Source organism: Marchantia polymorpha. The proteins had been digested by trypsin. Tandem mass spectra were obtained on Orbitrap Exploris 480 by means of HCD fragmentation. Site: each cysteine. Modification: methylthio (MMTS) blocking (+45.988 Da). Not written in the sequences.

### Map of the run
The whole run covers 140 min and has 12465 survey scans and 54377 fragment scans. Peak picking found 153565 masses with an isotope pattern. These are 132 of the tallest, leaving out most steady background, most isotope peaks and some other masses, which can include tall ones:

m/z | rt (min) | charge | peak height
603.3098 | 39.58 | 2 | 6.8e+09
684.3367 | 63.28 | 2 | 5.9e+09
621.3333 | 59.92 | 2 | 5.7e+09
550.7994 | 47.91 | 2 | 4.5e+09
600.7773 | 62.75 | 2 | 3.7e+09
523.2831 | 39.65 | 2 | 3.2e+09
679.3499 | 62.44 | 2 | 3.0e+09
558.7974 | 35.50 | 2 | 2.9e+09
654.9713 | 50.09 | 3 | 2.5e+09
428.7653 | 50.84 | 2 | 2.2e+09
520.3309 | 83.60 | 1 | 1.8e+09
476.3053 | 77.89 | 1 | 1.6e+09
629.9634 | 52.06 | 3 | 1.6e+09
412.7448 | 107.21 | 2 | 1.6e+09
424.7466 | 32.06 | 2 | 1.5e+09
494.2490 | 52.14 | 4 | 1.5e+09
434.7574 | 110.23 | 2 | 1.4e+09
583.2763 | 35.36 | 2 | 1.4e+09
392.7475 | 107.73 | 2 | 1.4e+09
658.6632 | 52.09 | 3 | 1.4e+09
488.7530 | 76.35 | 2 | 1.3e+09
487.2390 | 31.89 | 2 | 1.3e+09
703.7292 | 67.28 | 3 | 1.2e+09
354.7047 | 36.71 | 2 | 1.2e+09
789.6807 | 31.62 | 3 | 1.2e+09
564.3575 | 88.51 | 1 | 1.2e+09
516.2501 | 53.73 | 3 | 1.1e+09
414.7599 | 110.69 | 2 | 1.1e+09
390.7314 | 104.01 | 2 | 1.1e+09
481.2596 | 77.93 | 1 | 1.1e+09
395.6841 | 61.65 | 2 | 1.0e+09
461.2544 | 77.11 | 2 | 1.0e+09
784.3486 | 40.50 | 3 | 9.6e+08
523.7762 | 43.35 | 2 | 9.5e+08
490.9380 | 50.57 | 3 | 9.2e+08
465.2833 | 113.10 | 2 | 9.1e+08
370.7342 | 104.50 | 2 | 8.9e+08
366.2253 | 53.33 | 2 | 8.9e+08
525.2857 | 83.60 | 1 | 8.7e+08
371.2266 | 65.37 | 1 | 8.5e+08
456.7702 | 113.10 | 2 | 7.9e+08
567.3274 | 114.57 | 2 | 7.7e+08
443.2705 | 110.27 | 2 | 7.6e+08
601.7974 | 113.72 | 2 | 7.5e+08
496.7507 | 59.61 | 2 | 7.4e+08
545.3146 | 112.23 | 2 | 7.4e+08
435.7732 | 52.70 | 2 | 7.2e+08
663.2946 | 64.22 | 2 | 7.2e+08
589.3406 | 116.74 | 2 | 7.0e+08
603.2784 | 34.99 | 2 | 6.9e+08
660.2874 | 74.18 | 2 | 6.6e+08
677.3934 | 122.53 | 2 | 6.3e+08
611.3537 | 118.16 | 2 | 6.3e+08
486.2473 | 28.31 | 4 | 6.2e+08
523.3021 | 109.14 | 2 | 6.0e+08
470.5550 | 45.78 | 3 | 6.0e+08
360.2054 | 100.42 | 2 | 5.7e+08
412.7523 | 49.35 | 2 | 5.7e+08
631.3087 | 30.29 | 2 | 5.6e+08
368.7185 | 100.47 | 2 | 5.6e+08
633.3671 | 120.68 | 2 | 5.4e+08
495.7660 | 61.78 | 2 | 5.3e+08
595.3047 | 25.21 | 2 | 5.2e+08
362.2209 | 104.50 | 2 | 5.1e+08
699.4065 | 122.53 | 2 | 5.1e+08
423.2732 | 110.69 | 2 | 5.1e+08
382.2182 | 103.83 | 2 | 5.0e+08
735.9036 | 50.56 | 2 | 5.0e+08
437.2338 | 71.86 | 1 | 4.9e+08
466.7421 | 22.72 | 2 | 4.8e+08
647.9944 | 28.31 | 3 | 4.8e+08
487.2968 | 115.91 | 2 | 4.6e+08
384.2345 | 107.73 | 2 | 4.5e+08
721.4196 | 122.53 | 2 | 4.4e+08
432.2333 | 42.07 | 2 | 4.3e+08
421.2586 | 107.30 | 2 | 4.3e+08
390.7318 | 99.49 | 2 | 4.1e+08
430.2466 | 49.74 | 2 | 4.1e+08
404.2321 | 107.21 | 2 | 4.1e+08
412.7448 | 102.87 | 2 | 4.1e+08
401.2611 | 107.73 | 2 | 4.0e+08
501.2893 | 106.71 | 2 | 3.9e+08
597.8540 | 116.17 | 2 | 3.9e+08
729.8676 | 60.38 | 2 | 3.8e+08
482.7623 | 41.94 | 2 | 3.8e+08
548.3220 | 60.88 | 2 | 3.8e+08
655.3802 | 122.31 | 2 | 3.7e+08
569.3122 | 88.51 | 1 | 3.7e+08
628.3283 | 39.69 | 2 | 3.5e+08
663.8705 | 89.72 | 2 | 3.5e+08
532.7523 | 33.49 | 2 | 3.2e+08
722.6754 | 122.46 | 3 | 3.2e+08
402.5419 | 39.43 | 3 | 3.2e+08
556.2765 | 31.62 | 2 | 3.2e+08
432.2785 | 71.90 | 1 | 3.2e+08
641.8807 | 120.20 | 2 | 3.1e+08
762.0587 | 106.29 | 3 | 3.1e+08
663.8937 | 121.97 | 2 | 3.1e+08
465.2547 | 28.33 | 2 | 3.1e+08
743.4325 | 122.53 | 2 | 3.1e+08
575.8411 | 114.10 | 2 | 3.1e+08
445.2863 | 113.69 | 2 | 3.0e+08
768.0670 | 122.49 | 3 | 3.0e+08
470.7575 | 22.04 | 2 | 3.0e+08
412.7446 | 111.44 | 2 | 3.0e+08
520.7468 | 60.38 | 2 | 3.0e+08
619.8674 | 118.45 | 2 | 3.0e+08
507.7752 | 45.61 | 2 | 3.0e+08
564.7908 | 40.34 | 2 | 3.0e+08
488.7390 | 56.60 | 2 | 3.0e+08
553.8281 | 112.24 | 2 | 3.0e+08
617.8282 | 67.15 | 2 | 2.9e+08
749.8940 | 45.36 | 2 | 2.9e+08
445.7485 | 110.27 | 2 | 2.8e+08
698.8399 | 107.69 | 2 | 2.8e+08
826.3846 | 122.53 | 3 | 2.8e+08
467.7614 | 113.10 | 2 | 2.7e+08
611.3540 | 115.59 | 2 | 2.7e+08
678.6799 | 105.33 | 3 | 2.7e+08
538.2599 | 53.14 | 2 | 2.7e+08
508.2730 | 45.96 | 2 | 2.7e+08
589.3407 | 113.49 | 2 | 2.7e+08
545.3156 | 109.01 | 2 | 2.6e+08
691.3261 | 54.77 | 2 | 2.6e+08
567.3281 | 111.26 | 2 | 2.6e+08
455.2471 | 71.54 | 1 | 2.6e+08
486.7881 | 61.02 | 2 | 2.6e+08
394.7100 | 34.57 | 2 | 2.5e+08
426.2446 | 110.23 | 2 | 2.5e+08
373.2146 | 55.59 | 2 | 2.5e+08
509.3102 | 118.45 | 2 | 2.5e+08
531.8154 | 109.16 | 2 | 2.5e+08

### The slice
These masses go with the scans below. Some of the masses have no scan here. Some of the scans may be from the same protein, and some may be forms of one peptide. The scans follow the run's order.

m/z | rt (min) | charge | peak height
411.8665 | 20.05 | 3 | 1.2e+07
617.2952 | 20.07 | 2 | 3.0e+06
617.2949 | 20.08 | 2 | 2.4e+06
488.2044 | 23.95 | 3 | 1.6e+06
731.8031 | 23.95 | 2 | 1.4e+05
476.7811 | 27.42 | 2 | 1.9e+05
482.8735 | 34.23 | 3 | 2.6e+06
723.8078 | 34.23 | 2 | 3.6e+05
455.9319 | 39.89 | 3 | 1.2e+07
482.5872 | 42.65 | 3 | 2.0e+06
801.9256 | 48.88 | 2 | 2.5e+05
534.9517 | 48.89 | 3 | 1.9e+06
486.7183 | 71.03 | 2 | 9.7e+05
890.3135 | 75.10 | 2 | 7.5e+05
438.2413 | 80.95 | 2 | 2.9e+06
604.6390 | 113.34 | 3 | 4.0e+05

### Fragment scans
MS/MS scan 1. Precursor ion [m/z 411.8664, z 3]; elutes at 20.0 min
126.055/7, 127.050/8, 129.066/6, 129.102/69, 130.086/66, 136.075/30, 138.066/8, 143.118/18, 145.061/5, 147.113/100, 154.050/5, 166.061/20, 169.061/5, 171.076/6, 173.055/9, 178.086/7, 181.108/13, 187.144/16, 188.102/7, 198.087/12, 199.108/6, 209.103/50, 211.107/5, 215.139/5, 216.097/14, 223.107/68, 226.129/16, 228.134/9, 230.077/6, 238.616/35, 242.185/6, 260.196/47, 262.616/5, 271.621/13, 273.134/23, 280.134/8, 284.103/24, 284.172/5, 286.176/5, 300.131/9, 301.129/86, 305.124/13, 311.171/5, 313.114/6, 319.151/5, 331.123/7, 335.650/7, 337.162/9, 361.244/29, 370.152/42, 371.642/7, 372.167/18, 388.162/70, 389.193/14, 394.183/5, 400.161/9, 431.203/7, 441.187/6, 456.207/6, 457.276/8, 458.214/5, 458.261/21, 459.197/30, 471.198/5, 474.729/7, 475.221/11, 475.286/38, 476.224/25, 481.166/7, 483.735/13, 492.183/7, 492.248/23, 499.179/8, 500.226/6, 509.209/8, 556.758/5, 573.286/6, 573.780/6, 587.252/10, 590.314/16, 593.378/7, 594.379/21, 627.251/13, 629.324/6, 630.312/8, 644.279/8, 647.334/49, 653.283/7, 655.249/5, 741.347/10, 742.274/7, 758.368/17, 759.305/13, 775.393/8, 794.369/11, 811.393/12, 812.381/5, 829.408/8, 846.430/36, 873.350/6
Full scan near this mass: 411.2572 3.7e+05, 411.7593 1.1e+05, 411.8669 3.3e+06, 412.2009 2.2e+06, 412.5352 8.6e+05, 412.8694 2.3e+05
Potential peptides:
1) SYHAQGDNTLK (confident, 99%)
From: MalT-like TPR region domain-containing protein (AXG93_4295s1260, A0A176WC15)
Assignments:
* 147.113 = y1+
* 260.196 = y2+
* 361.244 = y3+
* 475.286 = y4+
* 590.314 = y5+
* 647.334 = y6+
* 775.393 = y7+
* 846.430 = y8+
* 492.248 = y9++
* 573.780 = y10++
* 388.162 = b3+
* 459.197 = b4+
* 587.252 = b5+
* 644.279 = b6+
* 759.305 = b7+
* 873.350 = b8+
* 129.102 = y1-H2O+
* 130.086 = y1-NH3+
* 242.185 = y2-H2O+
* 457.276 = y4-H2O+
* 458.261 = y4-NH3+
* 573.286 = y5-NH3+
* 629.324 = y6-H2O+
* 630.312 = y6-NH3+
* 758.368 = y7-NH3+
* 829.408 = y8-NH3+
* 483.735 = y9-NH3++
* 370.152 = b3-H2O+
* 441.187 = b4-H2O+
* 627.251 = b6-NH3+
* 742.274 = b7-NH3+
* 371.642 = b7-NH3++
* 223.107 = a2+
* 431.203 = a4+
* 145.061 = internal GD-CO
* 173.055 = internal GD
* 181.108 = internal HA-CO
* 187.144 = internal TL-CO
* 188.102 = internal NT-CO
* 198.087 = internal NT-H2O
* 209.103 = internal HA
* 215.139 = internal TL
* 216.097 = internal NT
* 230.077 = internal DN
* 273.134 = internal YH-CO
* 301.129 = internal YH
* 313.114 = internal DNT-H2O
* 331.123 = internal DNT
* 337.162 = internal HAQ
* 372.167 = internal YHA
* 394.183 = internal HAQG
* 500.226 = internal YHAQ
* 136.075 = immonium Y

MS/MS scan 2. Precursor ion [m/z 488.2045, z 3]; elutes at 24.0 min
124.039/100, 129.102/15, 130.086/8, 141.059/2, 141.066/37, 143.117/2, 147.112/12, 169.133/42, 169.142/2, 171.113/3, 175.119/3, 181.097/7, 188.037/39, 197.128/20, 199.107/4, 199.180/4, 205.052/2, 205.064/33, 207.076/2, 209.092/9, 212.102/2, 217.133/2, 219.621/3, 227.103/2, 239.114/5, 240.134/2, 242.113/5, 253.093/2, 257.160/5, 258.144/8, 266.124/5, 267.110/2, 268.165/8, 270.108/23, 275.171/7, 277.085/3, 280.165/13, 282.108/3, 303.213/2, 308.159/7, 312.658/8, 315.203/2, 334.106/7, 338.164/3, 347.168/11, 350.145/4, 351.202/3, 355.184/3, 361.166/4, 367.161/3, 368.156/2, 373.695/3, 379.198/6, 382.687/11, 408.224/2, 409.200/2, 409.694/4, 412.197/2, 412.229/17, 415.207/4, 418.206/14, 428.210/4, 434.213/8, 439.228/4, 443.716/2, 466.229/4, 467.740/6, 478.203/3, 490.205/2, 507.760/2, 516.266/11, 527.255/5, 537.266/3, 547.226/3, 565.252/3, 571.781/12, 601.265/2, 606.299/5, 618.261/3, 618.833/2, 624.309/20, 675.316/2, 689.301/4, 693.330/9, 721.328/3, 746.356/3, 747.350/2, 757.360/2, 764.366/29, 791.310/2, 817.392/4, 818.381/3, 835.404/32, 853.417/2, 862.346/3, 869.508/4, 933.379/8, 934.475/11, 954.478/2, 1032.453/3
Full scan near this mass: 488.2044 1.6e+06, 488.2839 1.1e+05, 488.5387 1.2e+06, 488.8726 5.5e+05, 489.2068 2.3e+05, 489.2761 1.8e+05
Potential peptides:
1) GM[+15.9949]EPVAAS[+79.9663]PDHQK (confident, 99%)
From: MalT-like TPR region domain-containing protein (AXG93_4295s1260, A0A176WC15)
Assignments:
* 147.112 = y1+
* 275.171 = y2+
* 412.229 = y3+
* 527.255 = y4+
* 624.309 = y5+
* 312.658 = y5++
* 791.310 = y6+
* 862.346 = y7+
* 933.379 = y8+
* 1032.453 = y9+
* 565.252 = y10++
* 205.064 = b2+
* 334.106 = b3+
* 601.265 = b6+
* 129.102 = y1-H2O+
* 130.086 = y1-NH3+
* 257.160 = y2-H2O+
* 258.144 = y2-NH3+
* 606.299 = y5-H2O+
* 693.330 = y6-H3PO4+
* 347.168 = y6-H3PO4++
* 764.366 = y7-H3PO4+
* 382.687 = y7-H3PO4++
* 835.404 = y8-H3PO4+
* 418.206 = y8-H3PO4++
* 934.475 = y9-H3PO4+
* 467.740 = y9-H3PO4++
* 516.266 = y10-H3PO4++
* 141.066 = b2-CH4SO+
* 270.108 = b3-CH4SO+
* 367.161 = b4-CH4SO+
* 466.229 = b5-CH4SO+
* 537.266 = b6-CH4SO+
* 268.165 = internal PVA
* 350.145 = internal PDH
* 478.203 = internal PDHQ

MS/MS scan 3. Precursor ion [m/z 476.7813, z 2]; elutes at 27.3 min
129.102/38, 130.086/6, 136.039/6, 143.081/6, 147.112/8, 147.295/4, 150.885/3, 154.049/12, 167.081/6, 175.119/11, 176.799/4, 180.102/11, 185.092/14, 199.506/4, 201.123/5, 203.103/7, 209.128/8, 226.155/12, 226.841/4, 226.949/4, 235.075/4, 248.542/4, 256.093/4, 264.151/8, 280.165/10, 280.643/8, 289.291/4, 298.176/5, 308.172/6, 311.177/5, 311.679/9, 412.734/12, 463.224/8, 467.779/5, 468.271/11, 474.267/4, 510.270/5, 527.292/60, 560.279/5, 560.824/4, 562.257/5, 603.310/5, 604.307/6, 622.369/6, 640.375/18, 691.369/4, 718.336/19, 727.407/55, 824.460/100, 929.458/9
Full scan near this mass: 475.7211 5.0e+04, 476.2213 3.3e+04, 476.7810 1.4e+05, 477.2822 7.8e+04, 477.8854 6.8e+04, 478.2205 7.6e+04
Potential peptides:
1) KPSLPARPS (confident, 99%)
From: MalT-like TPR region domain-containing protein (AXG93_4295s1260, A0A176WC15)
Assignments:
* 203.103 = y2+
* 527.292 = y5+
* 264.151 = y5++
* 640.375 = y6+
* 727.407 = y7+
* 824.460 = y8+
* 412.734 = y8++
* 226.155 = b2+
* 185.092 = y2-H2O+
* 510.270 = y5-NH3+
* 622.369 = y6-H2O+
* 209.128 = b2-NH3+
* 467.779 = p-H2O++
* 468.271 = p-NH3++
* 201.123 = internal SL
* 280.165 = internal PSL-H2O
* 298.176 = internal PSL

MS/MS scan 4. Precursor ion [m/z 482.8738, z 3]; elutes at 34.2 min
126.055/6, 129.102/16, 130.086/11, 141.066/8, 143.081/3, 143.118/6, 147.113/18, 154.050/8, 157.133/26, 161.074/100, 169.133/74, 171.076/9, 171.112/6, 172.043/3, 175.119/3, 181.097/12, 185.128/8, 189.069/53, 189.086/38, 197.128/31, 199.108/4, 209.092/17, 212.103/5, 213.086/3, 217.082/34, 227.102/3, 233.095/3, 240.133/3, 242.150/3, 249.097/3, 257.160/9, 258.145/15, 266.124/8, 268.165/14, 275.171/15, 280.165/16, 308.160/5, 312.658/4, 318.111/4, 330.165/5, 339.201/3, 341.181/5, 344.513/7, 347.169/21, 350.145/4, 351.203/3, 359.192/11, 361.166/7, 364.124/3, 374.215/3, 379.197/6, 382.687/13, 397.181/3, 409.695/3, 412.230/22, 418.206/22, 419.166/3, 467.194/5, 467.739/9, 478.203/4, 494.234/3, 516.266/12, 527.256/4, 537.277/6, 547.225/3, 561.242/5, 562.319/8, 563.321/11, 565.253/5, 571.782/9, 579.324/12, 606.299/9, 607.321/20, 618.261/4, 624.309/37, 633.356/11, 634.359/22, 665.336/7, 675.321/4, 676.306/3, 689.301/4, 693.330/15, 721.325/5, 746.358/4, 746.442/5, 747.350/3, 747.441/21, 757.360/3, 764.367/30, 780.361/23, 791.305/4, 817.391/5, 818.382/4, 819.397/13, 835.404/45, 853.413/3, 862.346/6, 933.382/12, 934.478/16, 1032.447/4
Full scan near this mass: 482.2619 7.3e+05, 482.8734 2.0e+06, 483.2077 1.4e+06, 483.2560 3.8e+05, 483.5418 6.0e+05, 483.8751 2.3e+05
Against scan 2, this peptide measures about 15.99 Da lighter. Shared peaks include scan 2's y4+, y5+, y5++, y6+, y7+, y8+, y9+ and y10++. Moved by the same mass: scan 2's b2+ to 189.069, b3+ to 318.111.
Potential peptides:
1) GMEPVAAS[+79.9663]PDHQK (confident, 99%)
From: MalT-like TPR region domain-containing protein (AXG93_4295s1260, A0A176WC15)
Assignments:
* 147.113 = y1+
* 275.171 = y2+
* 412.230 = y3+
* 527.256 = y4+
* 624.309 = y5+
* 312.658 = y5++
* 791.305 = y6+
* 862.346 = y7+
* 933.382 = y8+
* 467.194 = y8++
* 1032.447 = y9+
* 565.253 = y10++
* 189.069 = b2+
* 318.111 = b3+
* 129.102 = y1-H2O+
* 130.086 = y1-NH3+
* 257.160 = y2-H2O+
* 258.145 = y2-NH3+
* 606.299 = y5-H2O+
* 693.330 = y6-H3PO4+
* 347.169 = y6-H3PO4++
* 764.367 = y7-H3PO4+
* 382.687 = y7-H3PO4++
* 835.404 = y8-H3PO4+
* 418.206 = y8-H3PO4++
* 934.478 = y9-H3PO4+
* 467.739 = y9-H3PO4++
* 516.266 = y10-H3PO4++
* 161.074 = a2+
* 143.081 = internal AA
* 143.118 = internal VA-CO
* 169.133 = internal PV-CO
* 171.112 = internal VA
* 197.128 = internal PV
* 199.108 = internal EP-CO
* 209.092 = internal EP-H2O
* 213.086 = internal PD
* 227.102 = internal EP
* 242.150 = internal VAA
* 266.124 = internal HQ
* 268.165 = internal PVA
* 339.201 = internal PVAA
* 350.145 = internal PDH
* 478.203 = internal PDHQ

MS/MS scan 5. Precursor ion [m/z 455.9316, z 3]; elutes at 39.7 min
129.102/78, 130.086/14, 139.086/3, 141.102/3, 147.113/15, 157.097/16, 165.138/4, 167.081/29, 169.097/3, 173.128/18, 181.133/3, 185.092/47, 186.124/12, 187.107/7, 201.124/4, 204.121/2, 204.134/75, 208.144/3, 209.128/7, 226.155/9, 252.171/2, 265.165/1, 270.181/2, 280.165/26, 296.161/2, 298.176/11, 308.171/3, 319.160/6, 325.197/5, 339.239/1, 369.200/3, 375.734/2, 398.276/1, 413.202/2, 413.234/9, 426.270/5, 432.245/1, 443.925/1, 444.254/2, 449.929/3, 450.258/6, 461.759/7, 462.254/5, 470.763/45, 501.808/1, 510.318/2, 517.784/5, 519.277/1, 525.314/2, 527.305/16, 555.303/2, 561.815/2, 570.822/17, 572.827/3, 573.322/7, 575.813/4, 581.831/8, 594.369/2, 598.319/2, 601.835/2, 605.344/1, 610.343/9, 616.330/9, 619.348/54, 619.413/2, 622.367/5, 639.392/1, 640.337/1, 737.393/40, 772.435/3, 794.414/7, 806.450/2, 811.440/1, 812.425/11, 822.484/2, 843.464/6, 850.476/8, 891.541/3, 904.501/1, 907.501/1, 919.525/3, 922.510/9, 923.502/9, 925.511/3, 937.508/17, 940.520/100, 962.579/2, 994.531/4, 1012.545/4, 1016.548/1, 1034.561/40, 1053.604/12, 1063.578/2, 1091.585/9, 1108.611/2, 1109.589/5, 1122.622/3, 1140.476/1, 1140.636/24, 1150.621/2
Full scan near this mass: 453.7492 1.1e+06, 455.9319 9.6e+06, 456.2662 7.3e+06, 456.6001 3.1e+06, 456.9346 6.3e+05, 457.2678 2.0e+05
Against scan 3, the neutral mass is about 413.22 Da heavier. Shared peaks include scan 3's b2+. Moved by the same mass, divided by the ion's charge: that scan's y2+ to 616.330 (y6+ here), y5+ to 940.520 (y9+ here), y5++ to 470.763 (y9++ here), y6+ to 1053.604 (y10+ here), y7+ to 1140.636 (y11+ here).
Potential peptides:
1) KPSLPARPSLDGK (confident, 99%)
From: MalT-like TPR region domain-containing protein (AXG93_4295s1260, A0A176WC15)
Assignments:
* 147.113 = y1+
* 204.134 = y2+
* 319.160 = y3+
* 432.245 = y4+
* 519.277 = y5+
* 616.330 = y6+
* 772.435 = y7+
* 843.464 = y8+
* 940.520 = y9+
* 470.763 = y9++
* 1053.604 = y10+
* 527.305 = y10++
* 1140.636 = y11+
* 570.822 = y11++
* 619.348 = y12++
* 226.155 = b2+
* 157.097 = b3++
* 426.270 = b4+
* 375.734 = b7++
* 581.831 = b11++
* 610.343 = b12++
* 129.102 = y1-H2O+
* 130.086 = y1-NH3+
* 186.124 = y2-H2O+
* 187.107 = y2-NH3+
* 598.319 = y6-H2O+
* 413.234 = y8-H2O++
* 922.510 = y9-H2O+
* 923.502 = y9-NH3+
* 461.759 = y9-H2O++
* 462.254 = y9-NH3++
* 1122.622 = y11-H2O+
* 561.815 = y11-H2O++
* 208.144 = b2-H2O+
* 209.128 = b2-NH3+
* 296.161 = b3-NH3+
* 572.827 = b11-H2O++
* 573.322 = b11-NH3++
* 601.835 = b12-NH3++
* 398.276 = a4+
* 449.929 = p-H2O+++
* 450.258 = p-NH3+++
* 141.102 = internal PA-CO
* 167.081 = internal PS-H2O
* 169.097 = internal PA
* 173.128 = internal SL-CO
* 185.092 = internal PS
* 201.124 = internal SL
* 280.165 = internal PSL-H2O
* 298.176 = internal PSL
* 325.197 = internal PAR
* 413.202 = internal PSLD
* 622.367 = internal PSLPAR

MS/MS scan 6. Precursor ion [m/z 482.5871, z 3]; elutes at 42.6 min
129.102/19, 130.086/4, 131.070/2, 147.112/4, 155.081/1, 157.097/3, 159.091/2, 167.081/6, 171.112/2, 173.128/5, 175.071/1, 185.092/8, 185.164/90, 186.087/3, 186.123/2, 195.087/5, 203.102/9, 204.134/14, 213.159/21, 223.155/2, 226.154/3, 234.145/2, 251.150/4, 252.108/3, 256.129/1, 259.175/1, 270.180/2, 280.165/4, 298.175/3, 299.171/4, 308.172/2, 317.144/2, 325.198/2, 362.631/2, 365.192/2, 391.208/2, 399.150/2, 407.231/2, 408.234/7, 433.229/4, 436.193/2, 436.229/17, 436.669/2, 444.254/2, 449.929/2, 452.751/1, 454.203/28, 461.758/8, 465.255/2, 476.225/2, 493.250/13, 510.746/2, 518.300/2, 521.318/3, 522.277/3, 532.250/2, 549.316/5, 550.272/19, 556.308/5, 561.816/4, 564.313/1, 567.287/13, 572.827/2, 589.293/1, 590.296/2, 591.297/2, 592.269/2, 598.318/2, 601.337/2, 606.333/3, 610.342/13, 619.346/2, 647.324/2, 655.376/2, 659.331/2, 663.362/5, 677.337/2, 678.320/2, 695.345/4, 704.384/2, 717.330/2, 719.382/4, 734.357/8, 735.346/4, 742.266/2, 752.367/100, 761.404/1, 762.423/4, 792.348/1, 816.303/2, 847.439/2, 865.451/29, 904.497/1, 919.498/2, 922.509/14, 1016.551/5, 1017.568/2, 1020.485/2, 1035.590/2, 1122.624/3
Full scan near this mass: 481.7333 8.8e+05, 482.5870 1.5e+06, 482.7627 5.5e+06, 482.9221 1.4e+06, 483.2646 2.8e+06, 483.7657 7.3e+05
Against scan 5, the neutral mass is about 79.97 Da heavier. Shared peaks include that scan's b2+, b3++, y1+ and y2+. Moved by the same mass, divided by the ion's charge: scan 5's y9+ to 1020.485, y9++ to 510.746, y10++ to 567.287, y12++ to 659.331.
Potential peptides:
1) KPSLPARPS[+79.9663]LDGK (likely, 80%)
From: MalT-like TPR region domain-containing protein (AXG93_4295s1260, A0A176WC15), if the peptide is right
Assignments:
* 147.112 = y1+
* 204.134 = y2+
* 1020.485 = y9+
* 510.746 = y9++
* 567.287 = y10++
* 659.331 = y12++
* 226.154 = b2+
* 157.097 = b3++
* 129.102 = y1-H2O+
* 130.086 = y1-NH3+
* 186.123 = y2-H2O+
* 598.318 = y6-H3PO4+
* 922.509 = y9-H3PO4+
* 461.758 = y9-H3PO4++
* 1035.590 = y10-H3PO4+
* 518.300 = y10-H3PO4++
* 1122.624 = y11-H3PO4+
* 561.816 = y11-H3PO4++
* 610.342 = y12-H3PO4++
* 572.827 = b11-H3PO4++
* 601.337 = b12-H3PO4++
* 449.929 = p-H3PO4+++

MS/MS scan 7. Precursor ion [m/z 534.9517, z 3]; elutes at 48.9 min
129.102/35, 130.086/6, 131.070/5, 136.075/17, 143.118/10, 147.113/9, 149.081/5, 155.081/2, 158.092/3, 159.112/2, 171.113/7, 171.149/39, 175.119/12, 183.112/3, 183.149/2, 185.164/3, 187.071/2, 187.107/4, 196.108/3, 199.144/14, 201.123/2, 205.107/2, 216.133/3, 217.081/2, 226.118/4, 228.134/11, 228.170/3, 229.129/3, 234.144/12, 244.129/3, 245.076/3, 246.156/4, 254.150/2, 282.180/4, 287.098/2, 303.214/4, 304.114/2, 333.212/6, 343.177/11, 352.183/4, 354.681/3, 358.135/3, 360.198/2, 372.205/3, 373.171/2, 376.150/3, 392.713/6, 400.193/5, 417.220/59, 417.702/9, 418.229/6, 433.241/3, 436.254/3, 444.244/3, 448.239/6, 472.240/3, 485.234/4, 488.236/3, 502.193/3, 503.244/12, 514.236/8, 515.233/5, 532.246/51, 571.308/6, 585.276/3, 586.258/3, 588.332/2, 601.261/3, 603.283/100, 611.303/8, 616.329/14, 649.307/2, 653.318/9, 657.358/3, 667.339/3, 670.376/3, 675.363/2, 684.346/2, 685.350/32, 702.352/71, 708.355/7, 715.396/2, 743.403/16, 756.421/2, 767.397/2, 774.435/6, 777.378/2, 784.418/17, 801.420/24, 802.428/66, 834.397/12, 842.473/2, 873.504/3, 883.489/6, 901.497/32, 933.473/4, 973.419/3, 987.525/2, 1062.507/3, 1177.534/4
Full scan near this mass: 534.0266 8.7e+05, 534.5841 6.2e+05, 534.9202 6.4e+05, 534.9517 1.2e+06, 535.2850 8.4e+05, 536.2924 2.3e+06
Potential peptides:
1) KASSEISVVVAN[+0.9840]GNAR (confident, 99%)
From: MalT-like TPR region domain-containing protein (AXG93_4295s1260, A0A176WC15)
Assignments:
* 175.119 = y1+
* 246.156 = y2+
* 360.198 = y3+
* 417.220 = y4+
* 532.246 = y5+
* 603.283 = y6+
* 702.352 = y7+
* 801.420 = y8+
* 987.525 = y10+
* 503.244 = b5+
* 616.329 = b6+
* 352.183 = b7++
* 802.428 = b8+
* 901.497 = b9+
* 158.092 = y1-NH3+
* 229.129 = y2-NH3+
* 400.193 = y4-NH3+
* 586.258 = y6-NH3+
* 183.112 = b2-NH3+
* 485.234 = b5-H2O+
* 685.350 = b7-H2O+
* 784.418 = b8-H2O+
* 392.713 = b8-H2O++
* 883.489 = b9-H2O+
* 588.332 = a6+
* 774.435 = a8+
* 873.504 = a9+
* 143.118 = internal VA-CO
* 159.112 = internal SV-CO
* 171.113 = internal VA
* 171.149 = internal VV-CO
* 187.071 = internal AN[+0.9840]
* 187.107 = internal SV
* 199.144 = internal VV
* 201.123 = internal IS
* 217.081 = internal SE
* 287.098 = internal N[+0.9840]GN
* 304.114 = internal SSE
* 358.135 = internal AN[+0.9840]GN

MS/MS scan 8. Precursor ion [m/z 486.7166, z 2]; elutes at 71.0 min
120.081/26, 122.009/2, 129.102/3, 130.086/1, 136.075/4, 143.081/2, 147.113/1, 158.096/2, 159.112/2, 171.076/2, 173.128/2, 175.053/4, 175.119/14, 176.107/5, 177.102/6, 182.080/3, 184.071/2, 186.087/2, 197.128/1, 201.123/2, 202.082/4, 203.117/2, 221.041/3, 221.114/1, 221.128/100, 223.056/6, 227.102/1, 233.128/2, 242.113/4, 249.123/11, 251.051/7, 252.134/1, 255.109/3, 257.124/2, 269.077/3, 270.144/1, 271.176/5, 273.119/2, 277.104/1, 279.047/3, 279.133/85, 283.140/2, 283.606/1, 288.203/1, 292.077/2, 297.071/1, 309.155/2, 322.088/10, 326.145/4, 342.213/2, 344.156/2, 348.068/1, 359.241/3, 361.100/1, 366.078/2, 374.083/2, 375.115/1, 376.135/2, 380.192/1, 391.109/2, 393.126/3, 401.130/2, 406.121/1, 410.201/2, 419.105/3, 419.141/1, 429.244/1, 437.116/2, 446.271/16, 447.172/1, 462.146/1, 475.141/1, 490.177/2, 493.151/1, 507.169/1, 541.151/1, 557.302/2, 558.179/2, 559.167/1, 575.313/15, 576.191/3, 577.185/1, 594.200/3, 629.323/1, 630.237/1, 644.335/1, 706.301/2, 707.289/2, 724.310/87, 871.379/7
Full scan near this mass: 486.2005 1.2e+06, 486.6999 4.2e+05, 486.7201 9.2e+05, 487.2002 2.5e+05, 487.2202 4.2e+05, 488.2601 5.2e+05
Potential peptides:
1) TFCESALR (confident, 99%)
From: a variant or close relative of MalT-like TPR region domain-containing protein (AXG93_4295s1260, A0A176WC15)
Assignments:
* 175.119 = y1+
* 288.203 = y2+
* 359.241 = y3+
* 446.271 = y4+
* 575.313 = y5+
* 724.310 = y6+
* 871.379 = y7+
* 249.123 = b2+
* 271.176 = y2-NH3+
* 342.213 = y3-NH3+
* 429.244 = y4-NH3+
* 557.302 = y5-H2O+
* 706.301 = y6-H2O+
* 707.289 = y6-NH3+
* 221.128 = a2+
* 251.051 = internal CE-CO
* 269.077 = internal FC-CO
* 279.047 = internal CE
* 297.071 = internal FC
* 348.068 = internal CES-H2O
* 366.078 = internal CES
* 437.116 = internal CESA
* 120.081 = immonium F

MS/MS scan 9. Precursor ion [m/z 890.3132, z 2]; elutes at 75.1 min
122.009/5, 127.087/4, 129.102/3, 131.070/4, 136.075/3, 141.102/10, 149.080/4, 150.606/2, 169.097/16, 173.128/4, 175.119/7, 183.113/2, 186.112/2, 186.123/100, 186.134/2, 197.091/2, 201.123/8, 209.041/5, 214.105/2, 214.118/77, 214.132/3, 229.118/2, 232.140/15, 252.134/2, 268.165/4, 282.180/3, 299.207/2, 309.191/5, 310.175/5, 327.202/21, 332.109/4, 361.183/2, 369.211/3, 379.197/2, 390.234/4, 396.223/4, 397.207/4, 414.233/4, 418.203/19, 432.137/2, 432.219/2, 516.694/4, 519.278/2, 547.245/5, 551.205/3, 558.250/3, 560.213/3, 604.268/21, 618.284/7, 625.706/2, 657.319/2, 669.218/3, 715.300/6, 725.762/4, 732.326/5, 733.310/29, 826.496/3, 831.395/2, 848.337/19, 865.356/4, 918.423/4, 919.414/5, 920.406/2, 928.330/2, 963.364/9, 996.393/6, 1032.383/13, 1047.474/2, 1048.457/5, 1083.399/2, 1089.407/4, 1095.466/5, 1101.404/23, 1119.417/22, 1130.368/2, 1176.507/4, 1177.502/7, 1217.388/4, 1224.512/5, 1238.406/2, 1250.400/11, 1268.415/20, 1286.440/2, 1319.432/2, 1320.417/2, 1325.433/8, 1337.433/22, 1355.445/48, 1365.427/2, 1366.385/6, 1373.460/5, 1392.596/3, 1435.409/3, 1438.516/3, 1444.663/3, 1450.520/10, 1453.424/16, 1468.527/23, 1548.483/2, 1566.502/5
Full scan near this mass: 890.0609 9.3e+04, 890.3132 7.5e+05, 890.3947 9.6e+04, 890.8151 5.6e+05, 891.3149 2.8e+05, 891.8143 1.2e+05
Potential peptides:
1) NVLSCSS[+79.9663]DDEGEGEGR (confident, 99%)
From: MalT-like TPR region domain-containing protein (AXG93_4295s1260, A0A176WC15)
Assignments:
* 175.119 = y1+
* 232.140 = y2+
* 361.183 = y3+
* 418.203 = y4+
* 547.245 = y5+
* 604.268 = y6+
* 733.310 = y7+
* 848.337 = y8+
* 963.364 = y9+
* 1130.368 = y10+
* 1217.388 = y11+
* 1366.385 = y12+
* 1453.424 = y13+
* 1566.502 = y14+
* 214.118 = b2+
* 327.202 = b3+
* 414.233 = b4+
* 1548.483 = b14+
* 214.132 = y2-H2O+
* 715.300 = y7-H2O+
* 1032.383 = y10-H3PO4+
* 516.694 = y10-H3PO4++
* 1119.417 = y11-H3PO4+
* 560.213 = y11-H3PO4++
* 1268.415 = y12-H3PO4+
* 1355.445 = y13-H3PO4+
* 1435.409 = y13-H2O+
* 1468.527 = y14-H3PO4+
* 197.091 = b2-NH3+
* 309.191 = b3-H2O+
* 310.175 = b3-NH3+
* 396.223 = b4-H2O+
* 397.207 = b4-NH3+
* 1450.520 = b14-H3PO4+
* 186.123 = a2+
* 299.207 = a3+
* 173.128 = internal LS-CO
* 183.113 = internal LS-H2O
* 201.123 = internal LS

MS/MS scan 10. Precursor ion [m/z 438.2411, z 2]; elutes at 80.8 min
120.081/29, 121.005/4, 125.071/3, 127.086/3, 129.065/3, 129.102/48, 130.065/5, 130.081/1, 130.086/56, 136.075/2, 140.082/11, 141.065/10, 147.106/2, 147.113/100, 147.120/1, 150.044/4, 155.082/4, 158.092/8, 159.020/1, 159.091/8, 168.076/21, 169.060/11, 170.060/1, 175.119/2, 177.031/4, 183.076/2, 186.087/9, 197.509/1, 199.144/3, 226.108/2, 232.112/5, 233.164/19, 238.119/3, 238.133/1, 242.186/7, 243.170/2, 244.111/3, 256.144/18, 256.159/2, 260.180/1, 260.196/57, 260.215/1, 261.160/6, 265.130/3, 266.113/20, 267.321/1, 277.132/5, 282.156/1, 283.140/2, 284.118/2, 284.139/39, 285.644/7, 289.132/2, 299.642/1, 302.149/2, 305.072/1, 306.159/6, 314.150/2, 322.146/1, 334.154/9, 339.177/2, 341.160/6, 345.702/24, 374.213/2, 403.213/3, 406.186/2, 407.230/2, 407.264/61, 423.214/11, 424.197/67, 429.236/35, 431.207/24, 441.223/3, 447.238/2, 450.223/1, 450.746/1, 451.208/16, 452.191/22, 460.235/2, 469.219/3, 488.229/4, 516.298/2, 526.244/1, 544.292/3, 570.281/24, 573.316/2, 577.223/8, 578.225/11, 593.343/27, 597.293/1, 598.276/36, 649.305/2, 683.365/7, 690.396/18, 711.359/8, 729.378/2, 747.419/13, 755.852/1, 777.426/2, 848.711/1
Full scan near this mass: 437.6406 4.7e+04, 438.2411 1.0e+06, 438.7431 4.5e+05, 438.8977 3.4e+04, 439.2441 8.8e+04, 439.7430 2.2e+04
Potential peptides:
1) QGPWFLK (confident, 99%)
From: MalT-like TPR region domain-containing protein (AXG93_4295s1260, A0A176WC15)
Assignments:
* 147.113 = y1+
* 260.196 = y2+
* 407.264 = y3+
* 593.343 = y4+
* 690.396 = y5+
* 345.702 = y5++
* 747.419 = y6+
* 374.213 = y6++
* 186.087 = b2+
* 283.140 = b3+
* 469.219 = b4+
* 129.102 = y1-H2O+
* 130.086 = y1-NH3+
* 242.186 = y2-H2O+
* 243.170 = y2-NH3+
* 168.076 = b2-H2O+
* 169.060 = b2-NH3+
* 265.130 = b3-H2O+
* 266.113 = b3-NH3+
* 451.208 = b4-H2O+
* 452.191 = b4-NH3+
* 598.276 = b5-H2O+
* 711.359 = b6-H2O+
* 158.092 = a2+
* 441.223 = a4+
* 429.236 = p-H2O++
* 127.086 = internal GP-CO
* 155.082 = internal GP
* 233.164 = internal FL-CO
* 256.144 = internal PW-CO
* 261.160 = internal FL
* 284.139 = internal PW
* 306.159 = internal WF-CO
* 334.154 = internal WF
* 341.160 = internal GPW
* 431.207 = internal PWF
* 447.238 = internal WFL
* 488.229 = internal GPWF
* 544.292 = internal PWFL
* 120.081 = immonium F
* 159.091 = immonium W

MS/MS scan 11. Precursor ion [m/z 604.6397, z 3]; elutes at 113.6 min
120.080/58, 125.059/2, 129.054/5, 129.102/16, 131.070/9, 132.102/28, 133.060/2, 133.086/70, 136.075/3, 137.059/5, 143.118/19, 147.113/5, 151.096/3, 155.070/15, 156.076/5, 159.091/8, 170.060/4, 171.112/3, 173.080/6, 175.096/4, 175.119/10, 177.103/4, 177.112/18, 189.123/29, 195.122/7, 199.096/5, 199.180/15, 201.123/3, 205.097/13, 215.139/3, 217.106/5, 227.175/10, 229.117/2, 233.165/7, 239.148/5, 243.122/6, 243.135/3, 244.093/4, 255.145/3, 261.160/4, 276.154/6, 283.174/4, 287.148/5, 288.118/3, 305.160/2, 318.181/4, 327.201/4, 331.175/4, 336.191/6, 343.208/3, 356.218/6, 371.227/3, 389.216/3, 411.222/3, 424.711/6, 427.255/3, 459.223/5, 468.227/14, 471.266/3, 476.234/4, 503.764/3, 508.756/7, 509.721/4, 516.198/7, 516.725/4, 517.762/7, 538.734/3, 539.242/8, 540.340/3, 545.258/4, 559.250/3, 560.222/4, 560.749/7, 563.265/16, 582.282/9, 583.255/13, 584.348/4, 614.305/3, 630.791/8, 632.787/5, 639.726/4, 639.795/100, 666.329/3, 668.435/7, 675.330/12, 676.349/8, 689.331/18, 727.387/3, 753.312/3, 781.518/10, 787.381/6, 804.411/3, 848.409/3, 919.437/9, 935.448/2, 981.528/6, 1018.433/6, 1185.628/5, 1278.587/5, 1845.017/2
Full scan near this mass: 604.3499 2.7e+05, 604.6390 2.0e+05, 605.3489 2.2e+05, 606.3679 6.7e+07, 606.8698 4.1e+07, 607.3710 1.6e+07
Potential peptides:
1) IFGAHGAGHSVEDVVFGL (confident, 99%)
From: a variant or close relative of MalT-like TPR region domain-containing protein (AXG93_4295s1260, A0A176WC15)
Assignments:
* 132.102 = y1+
* 189.123 = y2+
* 336.191 = y3+
* 261.160 = b2+
* 318.181 = b3+
* 389.216 = b4+
* 848.409 = b9+
* 424.711 = b9++
* 935.448 = b10+
* 468.227 = b10++
* 517.762 = b11++
* 582.282 = b12++
* 1278.587 = b13+
* 639.795 = b13++
* 689.331 = b14++
* 171.112 = y2-H2O+
* 459.223 = b10-H2O++
* 508.756 = b11-H2O++
* 630.791 = b13-H2O++
* 233.165 = a2+
* 120.080 = immonium F

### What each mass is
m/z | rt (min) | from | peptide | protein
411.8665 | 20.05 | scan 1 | SYHAQGDNTLK | MalT-like TPR region domain-containing protein (A0A176WC15)
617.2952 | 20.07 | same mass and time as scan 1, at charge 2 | SYHAQGDNTLK | MalT-like TPR region domain-containing protein (A0A176WC15)
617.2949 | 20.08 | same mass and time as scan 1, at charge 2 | SYHAQGDNTLK | MalT-like TPR region domain-containing protein (A0A176WC15)
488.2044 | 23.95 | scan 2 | GM[+15.9949]EPVAAS[+79.9663]PDHQK | MalT-like TPR region domain-containing protein (A0A176WC15)
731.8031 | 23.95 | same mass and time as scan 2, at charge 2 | GM[+15.9949]EPVAAS[+79.9663]PDHQK | MalT-like TPR region domain-containing protein (A0A176WC15)
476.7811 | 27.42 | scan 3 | KPSLPARPS | MalT-like TPR region domain-containing protein (A0A176WC15)
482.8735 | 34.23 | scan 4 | GMEPVAAS[+79.9663]PDHQK | MalT-like TPR region domain-containing protein (A0A176WC15)
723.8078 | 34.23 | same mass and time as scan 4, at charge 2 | GMEPVAAS[+79.9663]PDHQK | MalT-like TPR region domain-containing protein (A0A176WC15)
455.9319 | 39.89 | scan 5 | KPSLPARPSLDGK | MalT-like TPR region domain-containing protein (A0A176WC15)
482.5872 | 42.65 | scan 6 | KPSLPARPS[+79.9663]LDGK (uncertain) | MalT-like TPR region domain-containing protein (A0A176WC15), if the peptide is right
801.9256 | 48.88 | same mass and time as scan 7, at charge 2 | KASSEISVVVAN[+0.9840]GNAR | MalT-like TPR region domain-containing protein (A0A176WC15)
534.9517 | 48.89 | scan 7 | KASSEISVVVAN[+0.9840]GNAR | MalT-like TPR region domain-containing protein (A0A176WC15)
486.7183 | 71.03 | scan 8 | TFCESALR | a variant or close relative of MalT-like TPR region domain-containing protein (A0A176WC15)
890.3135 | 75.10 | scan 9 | NVLSCSS[+79.9663]DDEGEGEGR | MalT-like TPR region domain-containing protein (A0A176WC15)
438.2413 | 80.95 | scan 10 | QGPWFLK | MalT-like TPR region domain-containing protein (A0A176WC15)
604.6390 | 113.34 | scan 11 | IFGAHGAGHSVEDVVFGL | a variant or close relative of MalT-like TPR region domain-containing protein (A0A176WC15)

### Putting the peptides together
- Scans 1, 2, 3, 4, 5, 7, 8, 9, 10 and 11: 9 peptides of MalT-like TPR region domain-containing protein (AXG93_4295s1260, A0A176WC15) or of its close relatives. Scan 6 may belong here too.